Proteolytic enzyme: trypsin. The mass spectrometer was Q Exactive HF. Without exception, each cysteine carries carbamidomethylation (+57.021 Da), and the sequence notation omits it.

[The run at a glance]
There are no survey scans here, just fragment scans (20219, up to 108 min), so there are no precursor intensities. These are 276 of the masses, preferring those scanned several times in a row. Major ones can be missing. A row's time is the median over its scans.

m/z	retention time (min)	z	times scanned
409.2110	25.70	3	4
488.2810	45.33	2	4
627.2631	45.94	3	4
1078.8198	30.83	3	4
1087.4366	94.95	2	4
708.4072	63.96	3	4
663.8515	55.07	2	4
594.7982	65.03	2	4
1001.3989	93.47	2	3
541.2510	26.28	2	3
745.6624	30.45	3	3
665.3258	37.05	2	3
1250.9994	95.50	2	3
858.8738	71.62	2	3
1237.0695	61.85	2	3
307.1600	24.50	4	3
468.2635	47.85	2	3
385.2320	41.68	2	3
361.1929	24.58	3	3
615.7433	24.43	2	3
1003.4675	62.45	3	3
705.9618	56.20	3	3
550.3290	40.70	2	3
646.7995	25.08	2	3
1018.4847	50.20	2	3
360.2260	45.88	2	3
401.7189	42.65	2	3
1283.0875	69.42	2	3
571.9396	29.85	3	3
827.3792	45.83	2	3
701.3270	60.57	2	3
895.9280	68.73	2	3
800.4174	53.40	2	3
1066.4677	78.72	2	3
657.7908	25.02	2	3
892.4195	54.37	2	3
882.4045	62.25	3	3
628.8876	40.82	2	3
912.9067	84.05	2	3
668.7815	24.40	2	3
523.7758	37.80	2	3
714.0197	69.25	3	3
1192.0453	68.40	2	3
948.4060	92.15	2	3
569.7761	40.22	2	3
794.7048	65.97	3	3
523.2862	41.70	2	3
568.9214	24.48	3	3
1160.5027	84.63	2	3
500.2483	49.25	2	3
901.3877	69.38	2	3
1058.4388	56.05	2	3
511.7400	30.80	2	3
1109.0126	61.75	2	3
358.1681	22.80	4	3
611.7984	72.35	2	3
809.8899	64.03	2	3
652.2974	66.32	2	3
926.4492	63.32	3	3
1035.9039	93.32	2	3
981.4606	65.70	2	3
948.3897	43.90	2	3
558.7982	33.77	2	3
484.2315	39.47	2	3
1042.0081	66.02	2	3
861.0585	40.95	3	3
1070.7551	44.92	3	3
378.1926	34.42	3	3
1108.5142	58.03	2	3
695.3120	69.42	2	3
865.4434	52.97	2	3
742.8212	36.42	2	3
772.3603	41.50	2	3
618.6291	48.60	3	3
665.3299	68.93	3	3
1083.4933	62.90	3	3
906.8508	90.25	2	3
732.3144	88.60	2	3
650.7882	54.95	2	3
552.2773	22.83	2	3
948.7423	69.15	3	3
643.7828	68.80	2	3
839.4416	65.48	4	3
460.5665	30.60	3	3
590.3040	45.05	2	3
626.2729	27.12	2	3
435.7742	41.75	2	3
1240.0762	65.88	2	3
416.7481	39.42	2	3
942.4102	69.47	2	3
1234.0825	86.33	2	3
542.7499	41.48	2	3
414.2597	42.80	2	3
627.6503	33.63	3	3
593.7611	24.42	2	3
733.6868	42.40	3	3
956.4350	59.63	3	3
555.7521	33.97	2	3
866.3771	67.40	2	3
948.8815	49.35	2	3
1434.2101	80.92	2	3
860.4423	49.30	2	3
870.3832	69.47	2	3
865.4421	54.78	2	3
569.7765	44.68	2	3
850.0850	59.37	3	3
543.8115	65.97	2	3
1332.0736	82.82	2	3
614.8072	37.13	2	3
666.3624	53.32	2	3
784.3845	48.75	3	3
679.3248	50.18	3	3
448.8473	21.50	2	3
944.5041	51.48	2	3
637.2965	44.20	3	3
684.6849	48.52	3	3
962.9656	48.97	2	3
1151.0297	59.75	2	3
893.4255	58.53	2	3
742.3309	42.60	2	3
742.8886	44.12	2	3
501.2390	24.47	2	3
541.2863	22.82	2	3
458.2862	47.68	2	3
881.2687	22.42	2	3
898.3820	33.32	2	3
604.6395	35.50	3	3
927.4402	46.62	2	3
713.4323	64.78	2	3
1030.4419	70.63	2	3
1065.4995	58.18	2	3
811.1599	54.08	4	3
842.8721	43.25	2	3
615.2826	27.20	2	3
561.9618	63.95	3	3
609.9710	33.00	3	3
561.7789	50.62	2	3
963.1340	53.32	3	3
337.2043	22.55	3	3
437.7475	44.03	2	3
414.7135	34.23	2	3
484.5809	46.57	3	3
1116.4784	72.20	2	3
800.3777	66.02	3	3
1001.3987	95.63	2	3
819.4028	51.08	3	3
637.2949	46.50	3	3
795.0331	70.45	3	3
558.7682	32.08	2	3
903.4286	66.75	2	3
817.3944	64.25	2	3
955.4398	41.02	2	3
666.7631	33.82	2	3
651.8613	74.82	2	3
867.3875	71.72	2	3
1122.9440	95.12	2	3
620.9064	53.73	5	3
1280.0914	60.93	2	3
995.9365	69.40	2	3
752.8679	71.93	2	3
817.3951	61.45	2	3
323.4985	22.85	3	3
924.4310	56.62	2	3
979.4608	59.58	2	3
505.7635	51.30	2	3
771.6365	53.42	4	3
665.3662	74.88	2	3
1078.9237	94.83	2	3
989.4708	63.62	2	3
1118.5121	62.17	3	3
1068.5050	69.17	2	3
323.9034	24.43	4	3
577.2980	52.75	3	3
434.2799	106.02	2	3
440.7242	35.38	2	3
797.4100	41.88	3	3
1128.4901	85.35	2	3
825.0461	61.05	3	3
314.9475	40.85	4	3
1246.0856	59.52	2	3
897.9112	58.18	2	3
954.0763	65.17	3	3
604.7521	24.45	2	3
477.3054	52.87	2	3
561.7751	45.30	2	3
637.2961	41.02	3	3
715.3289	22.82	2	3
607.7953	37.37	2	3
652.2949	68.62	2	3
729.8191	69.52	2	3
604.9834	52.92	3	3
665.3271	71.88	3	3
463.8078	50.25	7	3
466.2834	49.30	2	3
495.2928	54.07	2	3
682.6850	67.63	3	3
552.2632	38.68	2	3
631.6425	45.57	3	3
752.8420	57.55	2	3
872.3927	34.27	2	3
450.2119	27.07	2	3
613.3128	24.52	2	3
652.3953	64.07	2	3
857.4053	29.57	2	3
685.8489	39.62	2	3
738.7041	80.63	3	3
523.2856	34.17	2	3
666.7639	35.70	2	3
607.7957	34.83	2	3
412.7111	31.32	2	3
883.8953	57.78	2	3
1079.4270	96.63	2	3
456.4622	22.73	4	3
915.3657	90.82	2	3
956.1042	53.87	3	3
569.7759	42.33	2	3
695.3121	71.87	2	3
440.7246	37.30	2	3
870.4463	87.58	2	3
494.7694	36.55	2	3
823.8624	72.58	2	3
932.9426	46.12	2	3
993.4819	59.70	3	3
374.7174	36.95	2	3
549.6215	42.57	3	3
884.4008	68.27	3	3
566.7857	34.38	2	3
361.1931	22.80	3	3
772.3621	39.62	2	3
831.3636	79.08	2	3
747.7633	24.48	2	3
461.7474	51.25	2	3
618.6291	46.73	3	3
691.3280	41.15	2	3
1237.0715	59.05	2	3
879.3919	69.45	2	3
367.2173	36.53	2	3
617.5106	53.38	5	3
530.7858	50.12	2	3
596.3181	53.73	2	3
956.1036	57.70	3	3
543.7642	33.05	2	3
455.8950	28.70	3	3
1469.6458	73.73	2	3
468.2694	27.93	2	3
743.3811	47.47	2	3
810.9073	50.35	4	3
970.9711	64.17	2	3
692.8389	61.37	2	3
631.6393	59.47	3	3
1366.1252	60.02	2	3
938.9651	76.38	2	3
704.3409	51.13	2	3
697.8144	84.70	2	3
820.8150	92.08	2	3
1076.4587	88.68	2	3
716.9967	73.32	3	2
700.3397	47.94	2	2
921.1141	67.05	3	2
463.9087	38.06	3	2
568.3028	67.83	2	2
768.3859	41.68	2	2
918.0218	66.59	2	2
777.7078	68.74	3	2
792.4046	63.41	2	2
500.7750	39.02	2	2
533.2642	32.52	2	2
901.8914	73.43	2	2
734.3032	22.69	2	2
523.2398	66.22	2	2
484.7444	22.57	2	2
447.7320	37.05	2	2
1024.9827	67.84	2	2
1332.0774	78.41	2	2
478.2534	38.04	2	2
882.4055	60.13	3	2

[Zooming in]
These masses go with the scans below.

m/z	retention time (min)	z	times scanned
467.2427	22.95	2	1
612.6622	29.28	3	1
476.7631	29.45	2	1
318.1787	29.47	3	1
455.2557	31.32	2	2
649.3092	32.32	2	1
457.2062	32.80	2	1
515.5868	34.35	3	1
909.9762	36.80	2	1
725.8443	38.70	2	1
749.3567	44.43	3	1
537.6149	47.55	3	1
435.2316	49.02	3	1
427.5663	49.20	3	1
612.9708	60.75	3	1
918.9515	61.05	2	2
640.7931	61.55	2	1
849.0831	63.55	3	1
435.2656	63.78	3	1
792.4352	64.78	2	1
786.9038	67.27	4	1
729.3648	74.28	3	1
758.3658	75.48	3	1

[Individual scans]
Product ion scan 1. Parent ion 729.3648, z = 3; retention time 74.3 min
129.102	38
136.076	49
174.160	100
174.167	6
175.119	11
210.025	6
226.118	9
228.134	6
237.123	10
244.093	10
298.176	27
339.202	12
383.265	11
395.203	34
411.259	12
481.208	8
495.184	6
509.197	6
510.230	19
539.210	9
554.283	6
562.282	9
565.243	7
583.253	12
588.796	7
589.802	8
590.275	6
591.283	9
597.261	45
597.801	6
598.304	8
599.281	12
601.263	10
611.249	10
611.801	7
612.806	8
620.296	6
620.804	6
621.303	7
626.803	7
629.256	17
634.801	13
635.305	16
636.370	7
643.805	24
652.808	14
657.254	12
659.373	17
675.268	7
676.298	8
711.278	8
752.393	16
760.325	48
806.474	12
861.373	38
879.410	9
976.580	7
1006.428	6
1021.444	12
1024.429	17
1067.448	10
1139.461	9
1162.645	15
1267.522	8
Best match: unassigned

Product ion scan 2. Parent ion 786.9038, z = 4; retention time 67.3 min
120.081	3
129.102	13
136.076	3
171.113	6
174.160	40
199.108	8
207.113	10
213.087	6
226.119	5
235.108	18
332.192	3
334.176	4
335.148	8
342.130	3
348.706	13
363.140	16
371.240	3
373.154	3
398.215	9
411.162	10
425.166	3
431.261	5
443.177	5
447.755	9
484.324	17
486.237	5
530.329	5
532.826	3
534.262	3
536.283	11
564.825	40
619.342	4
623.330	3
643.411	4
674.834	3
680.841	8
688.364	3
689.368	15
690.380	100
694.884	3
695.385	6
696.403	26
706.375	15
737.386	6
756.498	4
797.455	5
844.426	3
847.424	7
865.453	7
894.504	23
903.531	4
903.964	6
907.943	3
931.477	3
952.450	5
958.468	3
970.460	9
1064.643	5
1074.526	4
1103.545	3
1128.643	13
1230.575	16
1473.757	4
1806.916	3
Best match: SFVPDDTKLPEHLVDIPDETPTPDLPVR as its M+2 isotope
Probability: 0.90
Explained peaks: 371.240 is y3, 484.324 is y4, 696.403 is y6, 348.706 is y6^2, 797.455 is y7, 894.504 is y8, 447.755 is y8^2, 235.108 is b2, 334.176 is b3, 847.424 is b15^2, 1806.916 is b16, 903.964 is b16^2, 1074.526 is b19^2, 674.834 is b12-18^2, 207.113 is a2, 342.130 is PDE internal, 443.177 is PDET internal, 120.081 is immonium F

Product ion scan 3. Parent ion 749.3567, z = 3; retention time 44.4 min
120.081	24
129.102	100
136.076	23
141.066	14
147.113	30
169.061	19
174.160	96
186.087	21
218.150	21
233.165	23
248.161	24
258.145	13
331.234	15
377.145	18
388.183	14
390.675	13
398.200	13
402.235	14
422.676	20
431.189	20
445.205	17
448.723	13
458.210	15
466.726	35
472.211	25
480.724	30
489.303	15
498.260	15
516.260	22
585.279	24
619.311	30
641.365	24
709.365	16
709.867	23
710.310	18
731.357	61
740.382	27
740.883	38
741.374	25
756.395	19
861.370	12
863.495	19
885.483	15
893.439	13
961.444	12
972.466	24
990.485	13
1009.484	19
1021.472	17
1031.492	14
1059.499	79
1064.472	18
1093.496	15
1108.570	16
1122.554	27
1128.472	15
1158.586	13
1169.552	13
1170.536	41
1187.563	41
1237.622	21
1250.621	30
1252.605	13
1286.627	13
Best match: ANQM(ox)RPM(ox)VVQSSEDFYLAK
Probability: 0.99
Explained peaks: 147.113 is y1, 218.150 is y2, 331.234 is y3, 641.365 is y5, 756.395 is y6, 972.466 is y8, 1286.627 is y11, 893.439 is y15^2, 186.087 is b2, 861.370 is b7, 431.189 is b7^2, 480.724 is b8^2, 1059.499 is b9, 1187.563 is b10, 129.102 is y1-18, 169.061 is b2-17, 422.676 is b7-17^2, 472.211 is b8-17^2, 1169.552 is b10-18, 1170.536 is b10-17, 585.279 is b10-18^2, 120.081 is immonium F, 136.076 is immonium Y

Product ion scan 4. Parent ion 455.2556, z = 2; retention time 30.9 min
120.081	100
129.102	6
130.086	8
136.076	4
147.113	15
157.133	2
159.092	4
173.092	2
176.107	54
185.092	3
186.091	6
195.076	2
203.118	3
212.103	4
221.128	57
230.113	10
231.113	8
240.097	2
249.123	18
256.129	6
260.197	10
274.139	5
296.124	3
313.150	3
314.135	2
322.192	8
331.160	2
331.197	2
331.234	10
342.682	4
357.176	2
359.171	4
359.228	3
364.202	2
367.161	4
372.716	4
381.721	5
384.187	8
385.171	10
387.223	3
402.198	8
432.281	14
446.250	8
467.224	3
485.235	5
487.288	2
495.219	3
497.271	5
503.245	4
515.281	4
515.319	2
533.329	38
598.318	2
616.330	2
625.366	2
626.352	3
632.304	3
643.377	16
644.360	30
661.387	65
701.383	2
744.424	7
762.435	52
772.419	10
Best match: FTQTTAIK
Probability: 0.99
Explained peaks: 147.113 is y1, 260.197 is y2, 331.234 is y3, 432.281 is y4, 533.329 is y5, 661.387 is y6, 331.197 is y6^2, 762.435 is y7, 381.721 is y7^2, 249.123 is b2, 129.102 is y1-18, 130.086 is y1-17, 515.319 is y5-18, 643.377 is y6-18, 644.360 is y6-17, 322.192 is y6-18^2, 744.424 is y7-18, 372.716 is y7-18^2, 231.113 is b2-18, 359.171 is b3-18, 632.304 is b6-18, 221.128 is a2, 446.250 is parent-18^2, 173.092 is TA internal, 212.103 is TQ-18 internal, 230.113 is TQ internal, 256.129 is TTA-18 internal, 274.139 is TTA internal, 313.150 is TQT-18 internal, 331.160 is TQT internal, 387.223 is TTAI internal, 402.198 is QTTA internal, 120.081 is immonium F

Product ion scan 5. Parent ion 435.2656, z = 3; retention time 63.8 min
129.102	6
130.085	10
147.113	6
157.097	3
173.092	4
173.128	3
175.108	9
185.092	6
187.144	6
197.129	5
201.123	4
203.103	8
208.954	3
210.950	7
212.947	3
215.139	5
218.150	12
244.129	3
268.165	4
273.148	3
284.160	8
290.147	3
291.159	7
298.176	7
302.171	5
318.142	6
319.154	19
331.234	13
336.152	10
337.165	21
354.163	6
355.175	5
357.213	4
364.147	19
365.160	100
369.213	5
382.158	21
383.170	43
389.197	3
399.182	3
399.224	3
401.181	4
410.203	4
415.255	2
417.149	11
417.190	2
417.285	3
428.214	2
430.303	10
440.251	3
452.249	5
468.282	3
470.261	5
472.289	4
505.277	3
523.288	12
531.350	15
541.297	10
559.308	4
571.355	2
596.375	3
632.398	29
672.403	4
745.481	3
Best match: TTLTAAITTVLAK
Probability: 0.99
Explained peaks: 147.113 is y1, 218.150 is y2, 331.234 is y3, 430.303 is y4, 531.350 is y5, 632.398 is y6, 745.481 is y7, 203.103 is b2, 559.308 is b6, 129.102 is y1-18, 130.085 is y1-17, 201.123 is y2-17, 185.092 is b2-18, 298.176 is b3-18, 399.224 is b4-18, 470.261 is b5-18, 541.297 is b6-18, 175.108 is a2, 244.129 is TAA internal, 284.160 is TTV-18 internal, 302.171 is TTV internal, 357.213 is LTAA internal, 415.255 is ITTV internal

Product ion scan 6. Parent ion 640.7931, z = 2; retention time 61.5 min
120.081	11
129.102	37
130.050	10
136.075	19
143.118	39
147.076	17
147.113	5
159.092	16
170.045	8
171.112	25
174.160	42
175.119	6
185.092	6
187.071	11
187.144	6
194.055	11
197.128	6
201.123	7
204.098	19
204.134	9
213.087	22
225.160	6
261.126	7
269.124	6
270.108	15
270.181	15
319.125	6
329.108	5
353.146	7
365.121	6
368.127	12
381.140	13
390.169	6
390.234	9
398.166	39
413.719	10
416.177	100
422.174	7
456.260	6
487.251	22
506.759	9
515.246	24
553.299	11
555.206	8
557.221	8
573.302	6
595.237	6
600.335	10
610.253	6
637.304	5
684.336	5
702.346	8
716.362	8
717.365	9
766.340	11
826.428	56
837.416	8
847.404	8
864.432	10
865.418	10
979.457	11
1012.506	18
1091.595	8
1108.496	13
Best match: GVGYM(ox)LEVPDGQ
Probability: 0.99
Explained peaks: 147.076 is y1, 204.098 is y2, 319.125 is y3, 416.177 is y4, 515.246 is y5, 637.304 is b6, 766.340 is b7, 865.418 is b8, 130.050 is y1-17, 187.071 is y2-17, 398.166 is y4-18, 573.302 is b6-64, 702.346 is b7-64, 847.404 is b8-18, 129.102 is a2, 837.416 is a8, 270.108 is PDG internal, 368.127 is GYM(ox) internal, 390.169 is M(ox)LE internal, 136.075 is immonium Y

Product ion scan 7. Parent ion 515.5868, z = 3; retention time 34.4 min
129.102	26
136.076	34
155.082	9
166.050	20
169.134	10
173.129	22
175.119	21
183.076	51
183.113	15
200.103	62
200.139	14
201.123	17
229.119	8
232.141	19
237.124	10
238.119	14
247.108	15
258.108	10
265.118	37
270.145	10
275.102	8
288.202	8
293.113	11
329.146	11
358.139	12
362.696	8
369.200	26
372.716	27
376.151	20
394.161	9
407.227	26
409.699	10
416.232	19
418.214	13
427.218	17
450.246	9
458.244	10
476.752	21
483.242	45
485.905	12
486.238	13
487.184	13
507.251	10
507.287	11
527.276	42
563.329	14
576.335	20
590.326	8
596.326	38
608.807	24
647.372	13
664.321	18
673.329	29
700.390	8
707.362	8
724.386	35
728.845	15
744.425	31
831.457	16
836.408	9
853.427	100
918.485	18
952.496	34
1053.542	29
Best match: AQEYTVEQLNHGR
Probability: 0.99
Explained peaks: 175.119 is y1, 232.141 is y2, 369.200 is y3, 483.242 is y4, 596.326 is y5, 724.386 is y6, 362.696 is y6^2, 853.427 is y7, 427.218 is y7^2, 952.496 is y8, 476.752 is y8^2, 1053.542 is y9, 527.276 is y9^2, 608.807 is y10^2, 673.329 is y11^2, 200.103 is b2, 329.146 is b3, 707.362 is y6-17, 836.408 is y7-17, 418.214 is y7-18^2, 664.321 is y11-18^2, 728.845 is y12-17^2, 183.076 is b2-17, 173.129 is TV-28 internal, 183.113 is TV-18 internal, 201.123 is TV internal, 229.119 is VE internal, 237.124 is YT-28 internal, 247.108 is YT-18 internal, 258.108 is QE internal, 265.118 is YT internal, 275.102 is EY-18 internal, 293.113 is EY internal, 376.151 is EYT-18 internal, 394.161 is EYT internal, 136.076 is immonium Y

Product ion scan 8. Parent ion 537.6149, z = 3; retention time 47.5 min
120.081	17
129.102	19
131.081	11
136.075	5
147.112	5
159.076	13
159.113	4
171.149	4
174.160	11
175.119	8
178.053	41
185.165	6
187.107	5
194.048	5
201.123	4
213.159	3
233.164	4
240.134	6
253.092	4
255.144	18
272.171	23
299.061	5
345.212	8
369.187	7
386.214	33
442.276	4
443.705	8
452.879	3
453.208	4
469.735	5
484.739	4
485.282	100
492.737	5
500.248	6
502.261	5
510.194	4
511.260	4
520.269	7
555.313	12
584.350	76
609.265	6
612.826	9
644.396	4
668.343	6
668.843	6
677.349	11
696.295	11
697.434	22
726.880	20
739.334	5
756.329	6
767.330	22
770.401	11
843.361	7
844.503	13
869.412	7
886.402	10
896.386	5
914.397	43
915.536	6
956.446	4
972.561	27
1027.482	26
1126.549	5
Best match: ASVEDHGAFLVVNPR
Probability: 0.99
Explained peaks: 175.119 is y1, 272.171 is y2, 386.214 is y3, 485.282 is y4, 584.350 is y5, 697.434 is y6, 844.503 is y7, 915.536 is y8, 972.561 is y9, 555.313 is y10^2, 612.826 is y11^2, 677.349 is y12^2, 726.880 is y13^2, 770.401 is y14^2, 159.076 is b2, 696.295 is b7, 767.330 is b8, 914.397 is b9, 1027.482 is b10, 1126.549 is b11, 255.144 is y2-17, 369.187 is y3-17, 668.343 is y12-18^2, 240.134 is b3-18, 896.386 is b9-18, 131.081 is a2, 739.334 is a8, 886.402 is a9, 159.113 is SV-28 internal, 185.165 is LV-28 internal, 187.107 is SV internal, 213.159 is LV internal, 253.092 is DH internal, 120.081 is immonium F, 668.843 is y12-18^2 13C

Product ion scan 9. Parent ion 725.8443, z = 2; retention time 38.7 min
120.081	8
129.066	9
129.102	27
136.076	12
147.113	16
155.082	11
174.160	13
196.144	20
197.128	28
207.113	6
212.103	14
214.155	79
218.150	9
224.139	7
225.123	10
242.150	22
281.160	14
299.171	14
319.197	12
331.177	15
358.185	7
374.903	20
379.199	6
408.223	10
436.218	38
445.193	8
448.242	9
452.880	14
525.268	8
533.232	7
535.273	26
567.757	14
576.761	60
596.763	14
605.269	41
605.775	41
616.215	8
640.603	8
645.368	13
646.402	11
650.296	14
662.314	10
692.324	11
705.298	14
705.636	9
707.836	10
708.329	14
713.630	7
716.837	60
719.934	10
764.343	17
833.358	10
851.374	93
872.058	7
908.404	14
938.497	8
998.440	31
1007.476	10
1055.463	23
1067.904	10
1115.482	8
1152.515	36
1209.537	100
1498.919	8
Best match: QIGPGFSNDSETAK
Probability: 0.99
Explained peaks: 147.113 is y1, 218.150 is y2, 319.197 is y3, 448.242 is y4, 535.273 is y5, 650.296 is y6, 764.343 is y7, 851.374 is y8, 998.440 is y9, 1055.463 is y10, 1152.515 is y11, 576.761 is y11^2, 1209.537 is y12, 605.269 is y12^2, 242.150 is b2, 299.171 is b3, 129.102 is y1-18, 833.358 is y8-18, 567.757 is y11-18^2, 596.763 is y12-17^2, 224.139 is b2-18, 225.123 is b2-17, 281.160 is b3-18, 379.199 is b4-17, 436.218 is b5-17, 214.155 is a2, 716.837 is parent-18^2, 155.082 is GP internal, 212.103 is GPG internal, 120.081 is immonium F, 605.775 is y12^2 13C
Probably mixed in: LSDEVTDSPM(ox)VDK (2+), giving 445.193 is b4, 692.324 is y6, 908.404 is y8, 1007.476 is y9

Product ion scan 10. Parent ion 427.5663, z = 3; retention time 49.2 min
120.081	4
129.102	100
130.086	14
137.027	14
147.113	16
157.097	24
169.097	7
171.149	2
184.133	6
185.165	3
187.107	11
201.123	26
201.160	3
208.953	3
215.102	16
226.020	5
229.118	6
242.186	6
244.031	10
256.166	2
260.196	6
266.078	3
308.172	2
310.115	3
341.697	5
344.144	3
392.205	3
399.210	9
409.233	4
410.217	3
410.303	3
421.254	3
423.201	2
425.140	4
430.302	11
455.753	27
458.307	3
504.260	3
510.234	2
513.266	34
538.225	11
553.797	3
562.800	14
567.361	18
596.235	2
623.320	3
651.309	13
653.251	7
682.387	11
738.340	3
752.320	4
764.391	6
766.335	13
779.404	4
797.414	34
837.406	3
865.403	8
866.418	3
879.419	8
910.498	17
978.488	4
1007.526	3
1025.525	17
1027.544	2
Best match: GVVDLDDHGLIK
Probability: 0.99
Explained peaks: 147.113 is y1, 260.196 is y2, 430.302 is y4, 567.361 is y5, 682.387 is y6, 341.697 is y6^2, 797.414 is y7, 399.210 is y7^2, 910.498 is y8, 455.753 is y8^2, 1025.525 is y9, 513.266 is y9^2, 562.800 is y10^2, 157.097 is b2, 256.166 is b3, 130.086 is y1-17, 242.186 is y2-18, 779.404 is y7-18, 504.260 is y9-18^2, 553.797 is y10-18^2, 129.102 is a2, 187.107 is VD-28 internal, 201.123 is DL-28 internal, 215.102 is VD internal, 229.118 is DL internal, 308.172 is HGL internal, 310.115 is DHG internal, 344.144 is DLD internal, 421.254 is HGLI internal, 423.201 is DHGL internal, 425.140 is DDHG internal

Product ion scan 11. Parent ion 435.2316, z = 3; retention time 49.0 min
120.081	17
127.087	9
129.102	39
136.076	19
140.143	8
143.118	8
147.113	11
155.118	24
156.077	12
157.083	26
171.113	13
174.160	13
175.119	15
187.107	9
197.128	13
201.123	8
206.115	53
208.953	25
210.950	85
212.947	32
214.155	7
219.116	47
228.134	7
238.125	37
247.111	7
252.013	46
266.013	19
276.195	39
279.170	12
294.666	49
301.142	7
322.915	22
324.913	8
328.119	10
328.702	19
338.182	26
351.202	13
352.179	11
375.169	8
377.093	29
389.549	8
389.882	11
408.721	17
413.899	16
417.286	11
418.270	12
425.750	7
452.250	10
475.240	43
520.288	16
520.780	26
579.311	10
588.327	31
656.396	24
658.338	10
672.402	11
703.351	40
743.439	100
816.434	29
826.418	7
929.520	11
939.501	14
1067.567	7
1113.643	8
Best match: M(ox)VQLLDIHYR
Probability: 0.99
Explained peaks: 175.119 is y1, 338.182 is y2, 475.240 is y3, 238.125 is y3^2, 588.327 is y4, 294.666 is y4^2, 703.351 is y5, 352.179 is y5^2, 816.434 is y6, 408.721 is y6^2, 929.520 is y7, 247.111 is b2, 375.169 is b3, 520.288 is y8-18^2, 520.780 is y8-17^2, 219.116 is a2, 413.899 is parent-64^3, 136.076 is immonium Y

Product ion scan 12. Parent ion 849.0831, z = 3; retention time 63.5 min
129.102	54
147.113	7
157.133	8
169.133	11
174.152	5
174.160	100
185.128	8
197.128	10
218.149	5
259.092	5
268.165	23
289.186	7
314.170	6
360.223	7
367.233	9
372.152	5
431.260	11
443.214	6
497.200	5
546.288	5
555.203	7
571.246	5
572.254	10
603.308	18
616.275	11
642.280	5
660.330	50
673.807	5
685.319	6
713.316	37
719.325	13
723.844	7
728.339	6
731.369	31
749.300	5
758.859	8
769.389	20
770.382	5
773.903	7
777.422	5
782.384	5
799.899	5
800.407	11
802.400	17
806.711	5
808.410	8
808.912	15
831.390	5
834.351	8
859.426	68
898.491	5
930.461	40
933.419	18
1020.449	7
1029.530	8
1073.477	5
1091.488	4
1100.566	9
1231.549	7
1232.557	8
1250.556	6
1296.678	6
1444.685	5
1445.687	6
Best match: AIEEEFDVSASAPVAVAGAAGGDAAAAK
Probability: 0.99
Explained peaks: 147.113 is y1, 218.149 is y2, 289.186 is y3, 360.223 is y4, 431.260 is y5, 546.288 is y6, 603.308 is y7, 660.330 is y8, 731.369 is y9, 802.400 is y10, 859.426 is y11, 930.461 is y12, 1029.530 is y13, 1100.566 is y14, 1296.678 is y16, 185.128 is b2, 314.170 is b3, 443.214 is b4, 572.254 is b5, 719.325 is b6, 834.351 is b7, 933.419 is b8, 1020.449 is b9, 1091.488 is b10, 1445.687 is b14, 129.102 is y1-18, 1073.477 is b10-18, 1231.549 is b12-18, 157.133 is a2, 169.133 is PV-28 internal, 197.128 is PV internal, 259.092 is EE internal, 268.165 is APV internal, 367.233 is PVAV internal, 1232.557 is b12-18 13C

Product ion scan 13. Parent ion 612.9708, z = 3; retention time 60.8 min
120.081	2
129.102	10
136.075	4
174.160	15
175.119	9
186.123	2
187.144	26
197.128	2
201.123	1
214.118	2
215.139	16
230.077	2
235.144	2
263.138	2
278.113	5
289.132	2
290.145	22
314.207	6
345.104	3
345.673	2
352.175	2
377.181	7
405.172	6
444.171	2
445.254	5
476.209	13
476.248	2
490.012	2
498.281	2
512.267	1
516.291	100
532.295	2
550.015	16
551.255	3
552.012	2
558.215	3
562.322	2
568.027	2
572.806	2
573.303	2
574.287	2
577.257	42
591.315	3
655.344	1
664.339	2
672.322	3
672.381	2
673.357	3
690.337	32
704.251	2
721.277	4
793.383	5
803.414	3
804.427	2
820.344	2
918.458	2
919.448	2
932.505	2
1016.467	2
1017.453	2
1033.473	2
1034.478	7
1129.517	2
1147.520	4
Best match: TIVYNVNDDILTADDR
Probability: 0.99
Explained peaks: 175.119 is y1, 290.145 is y2, 405.172 is y3, 476.209 is y4, 577.257 is y5, 289.132 is y5^2, 690.337 is y6, 345.673 is y6^2, 918.458 is y8, 1033.473 is y9, 1147.520 is y10, 215.139 is b2, 314.207 is b3, 591.315 is b5, 804.427 is b7, 919.448 is b8, 1034.478 is b9, 1129.517 is y10-18, 197.128 is b2-18, 573.303 is b5-18, 574.287 is b5-17, 673.357 is b6-17, 1016.467 is b9-18, 1017.453 is b9-17, 187.144 is a2, 186.123 is NV-28 internal, 214.118 is NV internal, 230.077 is ND internal, 235.144 is VY-28 internal, 263.138 is VY internal, 278.113 is YN internal, 345.104 is NDD internal, 377.181 is VYN internal, 444.171 is VNDD internal, 476.248 is VYNV internal, 136.075 is immonium Y

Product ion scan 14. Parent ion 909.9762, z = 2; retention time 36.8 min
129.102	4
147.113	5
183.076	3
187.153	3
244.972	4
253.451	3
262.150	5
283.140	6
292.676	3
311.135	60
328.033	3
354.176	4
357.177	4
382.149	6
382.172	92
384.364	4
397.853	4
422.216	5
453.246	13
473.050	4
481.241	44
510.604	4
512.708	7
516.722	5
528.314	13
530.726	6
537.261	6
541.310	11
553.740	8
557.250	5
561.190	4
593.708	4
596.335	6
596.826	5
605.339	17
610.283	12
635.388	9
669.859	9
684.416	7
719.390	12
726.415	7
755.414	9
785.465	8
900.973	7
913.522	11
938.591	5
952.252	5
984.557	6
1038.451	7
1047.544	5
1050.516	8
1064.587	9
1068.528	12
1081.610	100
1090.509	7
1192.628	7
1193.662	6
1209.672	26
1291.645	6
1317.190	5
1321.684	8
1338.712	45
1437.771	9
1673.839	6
Best match: (pyro)-QAQAVEQPAQTRPANVK
Probability: 0.99
Explained peaks: 147.113 is y1, 528.314 is y5, 684.416 is y6, 785.465 is y7, 913.522 is y8, 984.557 is y9, 1081.610 is y10, 541.310 is y10^2, 1209.672 is y11, 605.339 is y11^2, 1338.712 is y12, 669.859 is y12^2, 1437.771 is y13, 719.390 is y13^2, 183.076 is b2, 311.135 is b3, 382.172 is b4, 481.241 is b5, 610.283 is b6, 1291.645 is b12, 129.102 is y1-18, 1064.587 is y10-17, 596.335 is y11-18^2, 596.826 is y11-17^2, 1321.684 is y12-17, 283.140 is a3, 354.176 is a4, 453.246 is a5, 900.973 is parent-18^2, 357.177 is VEQ internal

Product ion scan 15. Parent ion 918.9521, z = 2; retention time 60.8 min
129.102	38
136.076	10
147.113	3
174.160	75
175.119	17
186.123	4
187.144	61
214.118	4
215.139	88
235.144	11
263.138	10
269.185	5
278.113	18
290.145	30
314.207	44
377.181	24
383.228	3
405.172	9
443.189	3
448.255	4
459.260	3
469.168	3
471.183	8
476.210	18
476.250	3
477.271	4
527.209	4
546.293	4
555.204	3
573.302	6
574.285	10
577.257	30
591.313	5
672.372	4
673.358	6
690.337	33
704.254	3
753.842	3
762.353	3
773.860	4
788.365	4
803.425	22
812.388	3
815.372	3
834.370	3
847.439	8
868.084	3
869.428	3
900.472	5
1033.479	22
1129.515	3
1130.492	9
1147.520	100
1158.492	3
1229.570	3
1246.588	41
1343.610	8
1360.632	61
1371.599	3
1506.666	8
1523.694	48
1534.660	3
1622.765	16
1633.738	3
The same neutral mass as scan 13, at another charge and at about the same time. The peaks in common include scan 13's y1, y2, y3, y4, y5, y6, y9 and y10.
Best match: TIVYNVNDDILTADDR
Probability: 0.99
Explained peaks: 175.119 is y1, 290.145 is y2, 405.172 is y3, 476.210 is y4, 577.257 is y5, 690.337 is y6, 803.425 is y7, 1033.479 is y9, 1147.520 is y10, 1246.588 is y11, 1360.632 is y12, 1523.694 is y13, 762.353 is y13^2, 1622.765 is y14, 215.139 is b2, 314.207 is b3, 477.271 is b4, 591.313 is b5, 1129.515 is y10-18, 1130.492 is y10-17, 1229.570 is y11-17, 1343.610 is y12-17, 1506.666 is y13-17, 753.842 is y13-17^2, 459.260 is b4-18, 573.302 is b5-18, 574.285 is b5-17, 672.372 is b6-18, 673.358 is b6-17, 187.144 is a2, 186.123 is NV-28 internal, 214.118 is NV internal, 235.144 is VY-28 internal, 263.138 is VY internal, 278.113 is YN internal, 377.181 is VYN internal, 443.189 is NVND internal, 476.250 is VYNV internal, 136.076 is immonium Y

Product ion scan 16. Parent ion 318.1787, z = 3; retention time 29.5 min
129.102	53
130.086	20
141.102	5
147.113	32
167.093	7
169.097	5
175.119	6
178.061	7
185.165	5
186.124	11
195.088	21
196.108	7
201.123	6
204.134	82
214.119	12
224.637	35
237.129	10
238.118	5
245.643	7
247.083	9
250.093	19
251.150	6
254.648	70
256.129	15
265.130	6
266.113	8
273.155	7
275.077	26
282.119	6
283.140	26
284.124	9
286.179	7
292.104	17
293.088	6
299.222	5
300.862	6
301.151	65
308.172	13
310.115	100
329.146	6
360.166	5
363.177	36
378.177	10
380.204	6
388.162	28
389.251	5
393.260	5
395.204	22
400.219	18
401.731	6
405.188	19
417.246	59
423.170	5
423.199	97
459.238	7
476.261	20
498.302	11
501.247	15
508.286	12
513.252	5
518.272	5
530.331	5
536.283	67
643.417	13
Best match: DGHLIVNGK
Probability: 0.99
Explained peaks: 147.113 is y1, 204.134 is y2, 417.246 is y4, 530.331 is y5, 643.417 is y6, 310.115 is b3, 423.199 is b4, 536.283 is b5, 129.102 is y1-18, 130.086 is y1-17, 186.124 is y2-18, 301.151 is y3-17, 400.219 is y4-17, 292.104 is b3-18, 405.188 is b4-18, 518.272 is b5-18, 282.119 is a3, 395.204 is a4, 508.286 is a5, 167.093 is GH-28 internal, 195.088 is GH internal, 214.119 is VN internal, 251.150 is HL internal, 308.172 is GHL internal

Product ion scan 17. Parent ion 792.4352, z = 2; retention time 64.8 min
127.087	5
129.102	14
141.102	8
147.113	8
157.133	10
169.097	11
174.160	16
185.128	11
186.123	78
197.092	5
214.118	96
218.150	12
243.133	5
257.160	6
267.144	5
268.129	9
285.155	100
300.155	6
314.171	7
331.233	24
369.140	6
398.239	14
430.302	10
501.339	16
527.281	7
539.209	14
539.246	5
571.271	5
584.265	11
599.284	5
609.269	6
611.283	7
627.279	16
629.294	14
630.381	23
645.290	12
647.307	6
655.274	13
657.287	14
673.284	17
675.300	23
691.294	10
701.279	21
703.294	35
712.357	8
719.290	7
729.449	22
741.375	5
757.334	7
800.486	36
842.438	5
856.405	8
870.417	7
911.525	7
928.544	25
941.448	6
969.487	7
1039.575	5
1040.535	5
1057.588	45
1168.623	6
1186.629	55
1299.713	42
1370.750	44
Best match: NVALEEQAVEAVLAK
Probability: 0.99
Explained peaks: 147.113 is y1, 218.150 is y2, 331.233 is y3, 430.302 is y4, 501.339 is y5, 630.381 is y6, 729.449 is y7, 800.486 is y8, 928.544 is y9, 1057.588 is y10, 1186.629 is y11, 1299.713 is y12, 1370.750 is y13, 214.118 is b2, 285.155 is b3, 398.239 is b4, 527.281 is b5, 129.102 is y1-18, 911.525 is y9-17, 1039.575 is y10-18, 1168.623 is y11-18, 197.092 is b2-17, 267.144 is b3-18, 268.129 is b3-17, 186.123 is a2, 257.160 is a3, 157.133 is AL-28 internal, 185.128 is AL internal, 243.133 is LE internal, 300.155 is AVE internal, 314.171 is ALE internal

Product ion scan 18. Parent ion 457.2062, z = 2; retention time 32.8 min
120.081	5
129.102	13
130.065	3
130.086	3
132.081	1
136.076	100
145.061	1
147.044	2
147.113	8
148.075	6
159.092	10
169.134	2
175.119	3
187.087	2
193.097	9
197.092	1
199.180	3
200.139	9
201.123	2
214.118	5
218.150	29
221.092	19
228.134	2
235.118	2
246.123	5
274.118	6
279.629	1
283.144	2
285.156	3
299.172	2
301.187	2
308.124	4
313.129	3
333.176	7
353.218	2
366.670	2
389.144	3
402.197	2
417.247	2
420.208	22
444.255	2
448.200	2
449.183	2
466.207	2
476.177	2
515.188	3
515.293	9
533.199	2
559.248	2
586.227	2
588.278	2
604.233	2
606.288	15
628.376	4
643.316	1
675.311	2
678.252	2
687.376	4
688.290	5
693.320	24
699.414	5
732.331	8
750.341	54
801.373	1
Best match: YGSWSN(deam)AK
Probability: 0.99
Explained peaks: 147.113 is y1, 218.150 is y2, 333.176 is y3, 420.208 is y4, 606.288 is y5, 693.320 is y6, 750.341 is y7, 221.092 is b2, 308.124 is b3, 129.102 is y1-18, 130.086 is y1-17, 200.139 is y2-18, 201.123 is y2-17, 402.197 is y4-18, 588.278 is y5-18, 675.311 is y6-18, 732.331 is y7-18, 366.670 is y7-18^2, 678.252 is b6-18, 193.097 is a2, 448.200 is parent-18^2, 145.061 is GS internal, 246.123 is SW-28 internal, 274.118 is SW internal, 389.144 is WSN(deam) internal, 476.177 is SWSN(deam) internal, 136.076 is immonium Y, 159.092 is immonium W

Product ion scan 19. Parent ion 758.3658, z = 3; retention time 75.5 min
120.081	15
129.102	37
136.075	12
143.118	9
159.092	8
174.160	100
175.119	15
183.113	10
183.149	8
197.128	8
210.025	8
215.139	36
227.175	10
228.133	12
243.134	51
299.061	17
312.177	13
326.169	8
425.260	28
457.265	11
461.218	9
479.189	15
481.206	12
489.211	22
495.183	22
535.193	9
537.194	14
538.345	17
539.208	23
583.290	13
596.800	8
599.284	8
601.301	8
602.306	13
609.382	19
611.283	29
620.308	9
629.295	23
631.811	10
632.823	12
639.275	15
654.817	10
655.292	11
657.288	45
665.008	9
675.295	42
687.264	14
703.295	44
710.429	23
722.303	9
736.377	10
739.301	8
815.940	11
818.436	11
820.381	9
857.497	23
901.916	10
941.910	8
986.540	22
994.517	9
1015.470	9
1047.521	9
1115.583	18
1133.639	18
Best match: LELNYDNFM(ox)EEFTAILHR as its M+2 isotope
Probability: 0.65
Competing matches: LELNYDN(deam)FM(ox)EEFTAILHR as its M+1 isotope [0.30]
Explained peaks for the first candidate: 175.119 is y1, 312.177 is y2, 425.260 is y3, 538.345 is y4, 609.382 is y5, 710.429 is y6, 857.497 is y7, 986.540 is y8, 1115.583 is y9, 631.811 is y10^2, 243.134 is b2, 215.139 is a2, 120.081 is immonium F, 136.075 is immonium Y

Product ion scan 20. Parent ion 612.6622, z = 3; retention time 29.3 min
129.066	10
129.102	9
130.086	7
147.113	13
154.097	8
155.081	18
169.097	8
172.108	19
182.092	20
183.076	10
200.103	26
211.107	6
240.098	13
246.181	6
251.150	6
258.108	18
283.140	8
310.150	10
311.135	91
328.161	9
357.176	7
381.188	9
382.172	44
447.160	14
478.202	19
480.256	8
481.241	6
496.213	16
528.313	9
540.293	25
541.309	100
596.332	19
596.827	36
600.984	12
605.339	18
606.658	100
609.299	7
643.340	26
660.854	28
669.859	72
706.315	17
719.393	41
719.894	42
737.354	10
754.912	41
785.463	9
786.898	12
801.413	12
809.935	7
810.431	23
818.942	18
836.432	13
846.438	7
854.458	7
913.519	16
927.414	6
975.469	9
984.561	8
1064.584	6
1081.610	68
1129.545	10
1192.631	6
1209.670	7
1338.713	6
Compared with scan 14, this peptide measures about 17.03 Da heavier. The peaks in common include that scan's y9, y10, y10^2, y11, y11^2, y12, y12^2 and y13^2. Shifted by that mass: that scan's b2 to 200.103, b3 to 328.161.
Best match: QAQAVEQPAQTRPANVK
Probability: 0.99
Explained peaks: 147.113 is y1, 246.181 is y2, 528.313 is y5, 785.463 is y7, 913.519 is y8, 984.561 is y9, 1081.610 is y10, 541.309 is y10^2, 1209.670 is y11, 605.339 is y11^2, 1338.713 is y12, 669.859 is y12^2, 719.393 is y13^2, 754.912 is y14^2, 818.942 is y15^2, 854.458 is y16^2, 200.103 is b2, 328.161 is b3, 129.102 is y1-18, 130.086 is y1-17, 1064.584 is y10-17, 596.332 is y11-18^2, 596.827 is y11-17^2, 660.854 is y12-18^2, 809.935 is y15-18^2, 810.431 is y15-17^2, 182.092 is b2-18, 183.076 is b2-17, 310.150 is b3-18, 311.135 is b3-17, 381.188 is b4-18, 382.172 is b4-17, 480.256 is b5-18, 481.241 is b5-17, 609.299 is b6-18, 737.354 is b7-18, 786.898 is b15-18^2, 836.432 is b16-18^2, 172.108 is a2, 606.658 is parent-18^3, 169.097 is PA internal, 240.098 is EQ-18 internal, 258.108 is EQ internal, 283.140 is PAN internal, 357.176 is VEQ internal, 719.894 is y13^2 13C

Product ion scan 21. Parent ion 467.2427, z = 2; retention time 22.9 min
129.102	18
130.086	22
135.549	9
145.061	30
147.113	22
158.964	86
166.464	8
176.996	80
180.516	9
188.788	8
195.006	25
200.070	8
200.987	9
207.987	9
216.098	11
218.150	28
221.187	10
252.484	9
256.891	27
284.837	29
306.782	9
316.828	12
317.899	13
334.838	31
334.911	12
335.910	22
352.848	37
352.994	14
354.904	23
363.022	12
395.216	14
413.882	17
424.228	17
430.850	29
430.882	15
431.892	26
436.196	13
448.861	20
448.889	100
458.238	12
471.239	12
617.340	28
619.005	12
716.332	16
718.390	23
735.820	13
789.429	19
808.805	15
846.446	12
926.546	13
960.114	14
Best match: SGATHYVAK
Probability: 0.99
Explained peaks: 147.113 is y1, 218.150 is y2, 617.340 is y5, 718.390 is y6, 789.429 is y7, 395.216 is y7^2, 846.446 is y8, 145.061 is b2, 216.098 is b3, 716.332 is b7, 129.102 is y1-18, 130.086 is y1-17, 436.196 is b5-18, 458.238 is parent-18^2

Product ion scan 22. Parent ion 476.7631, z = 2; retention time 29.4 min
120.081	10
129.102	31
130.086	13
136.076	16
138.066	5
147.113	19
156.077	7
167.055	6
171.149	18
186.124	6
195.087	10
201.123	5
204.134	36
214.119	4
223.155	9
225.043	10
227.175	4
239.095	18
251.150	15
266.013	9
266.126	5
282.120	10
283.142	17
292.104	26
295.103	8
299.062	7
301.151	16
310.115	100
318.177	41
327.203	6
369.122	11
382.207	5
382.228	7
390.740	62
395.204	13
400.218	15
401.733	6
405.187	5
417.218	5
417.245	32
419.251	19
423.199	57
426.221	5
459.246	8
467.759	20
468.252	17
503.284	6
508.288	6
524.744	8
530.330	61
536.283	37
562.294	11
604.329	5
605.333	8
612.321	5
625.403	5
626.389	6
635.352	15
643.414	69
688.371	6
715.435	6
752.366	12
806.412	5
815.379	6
The same neutral mass as scan 16, in a different charge state and at about the same time. The peaks in common include that scan's b3, b4, b5, y1, y2, y4, y5 and y6.
Best match: DGHLIVNGK
Probability: 0.99
Explained peaks: 147.113 is y1, 204.134 is y2, 318.177 is y3, 417.245 is y4, 530.330 is y5, 643.414 is y6, 390.740 is y7^2, 419.251 is y8^2, 310.115 is b3, 423.199 is b4, 536.283 is b5, 635.352 is b6, 806.412 is b8, 129.102 is y1-18, 130.086 is y1-17, 186.124 is y2-18, 301.151 is y3-17, 400.218 is y4-17, 626.389 is y6-17, 382.228 is y7-17^2, 292.104 is b3-18, 405.187 is b4-18, 282.120 is a3, 395.204 is a4, 508.288 is a5, 467.759 is parent-18^2, 468.252 is parent-17^2, 195.087 is GH internal, 214.119 is VN internal, 223.155 is HL-28 internal, 227.175 is LI internal, 251.150 is HL internal, 327.203 is IVN internal

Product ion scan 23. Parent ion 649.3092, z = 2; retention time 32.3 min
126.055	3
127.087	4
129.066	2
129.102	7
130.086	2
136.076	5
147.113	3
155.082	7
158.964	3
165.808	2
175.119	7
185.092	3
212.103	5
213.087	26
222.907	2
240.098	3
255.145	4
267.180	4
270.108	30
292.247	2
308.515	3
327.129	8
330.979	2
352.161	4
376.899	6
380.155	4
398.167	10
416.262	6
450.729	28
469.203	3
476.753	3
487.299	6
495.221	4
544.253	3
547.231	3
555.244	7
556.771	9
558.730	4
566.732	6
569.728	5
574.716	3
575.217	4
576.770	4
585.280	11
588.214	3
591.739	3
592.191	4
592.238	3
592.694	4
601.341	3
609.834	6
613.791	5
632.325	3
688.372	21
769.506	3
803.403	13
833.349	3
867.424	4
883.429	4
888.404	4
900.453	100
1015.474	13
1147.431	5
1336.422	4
Best match: AGGPDPDSNAQLR
Probability: 0.99
Explained peaks: 175.119 is y1, 416.262 is y3, 487.299 is y4, 601.341 is y5, 688.372 is y6, 803.403 is y7, 900.453 is y8, 450.729 is y8^2, 1015.474 is y9, 556.771 is y10^2, 585.280 is y11^2, 613.791 is y12^2, 129.066 is b2, 398.167 is b5, 495.221 is b6, 883.429 is y8-17, 576.770 is y11-17^2, 380.155 is b5-18, 592.238 is b7-18, 127.087 is GP-28 internal, 155.082 is GP internal, 185.092 is PD-28 internal, 212.103 is GGP internal, 213.087 is PD internal, 270.108 is GPD internal, 327.129 is GGPD internal

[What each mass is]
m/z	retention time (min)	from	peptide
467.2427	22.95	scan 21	SGATHYVAK
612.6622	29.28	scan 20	QAQAVEQPAQTRPANVK
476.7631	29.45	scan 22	DGHLIVNGK
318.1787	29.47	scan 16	DGHLIVNGK
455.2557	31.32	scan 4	FTQTTAIK
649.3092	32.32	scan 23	AGGPDPDSNAQLR
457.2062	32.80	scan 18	YGSWSN(deam)AK
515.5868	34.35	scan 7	AQEYTVEQLNHGR
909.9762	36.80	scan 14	(pyro)-QAQAVEQPAQTRPANVK
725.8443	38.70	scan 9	QIGPGFSNDSETAK
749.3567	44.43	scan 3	ANQM(ox)RPM(ox)VVQSSEDFYLAK
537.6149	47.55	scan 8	ASVEDHGAFLVVNPR
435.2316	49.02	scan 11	M(ox)VQLLDIHYR
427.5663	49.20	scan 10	GVVDLDDHGLIK
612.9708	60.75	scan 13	TIVYNVNDDILTADDR
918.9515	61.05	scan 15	TIVYNVNDDILTADDR
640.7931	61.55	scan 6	GVGYM(ox)LEVPDGQ
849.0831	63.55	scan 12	AIEEEFDVSASAPVAVAGAAGGDAAAAK
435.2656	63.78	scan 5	TTLTAAITTVLAK
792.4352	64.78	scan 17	NVALEEQAVEAVLAK
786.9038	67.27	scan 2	SFVPDDTKLPEHLVDIPDETPTPDLPVR as its M+2 isotope
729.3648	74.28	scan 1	no label
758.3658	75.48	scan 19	LELNYDNFM(ox)EEFTAILHR as its M+2 isotope (uncertain)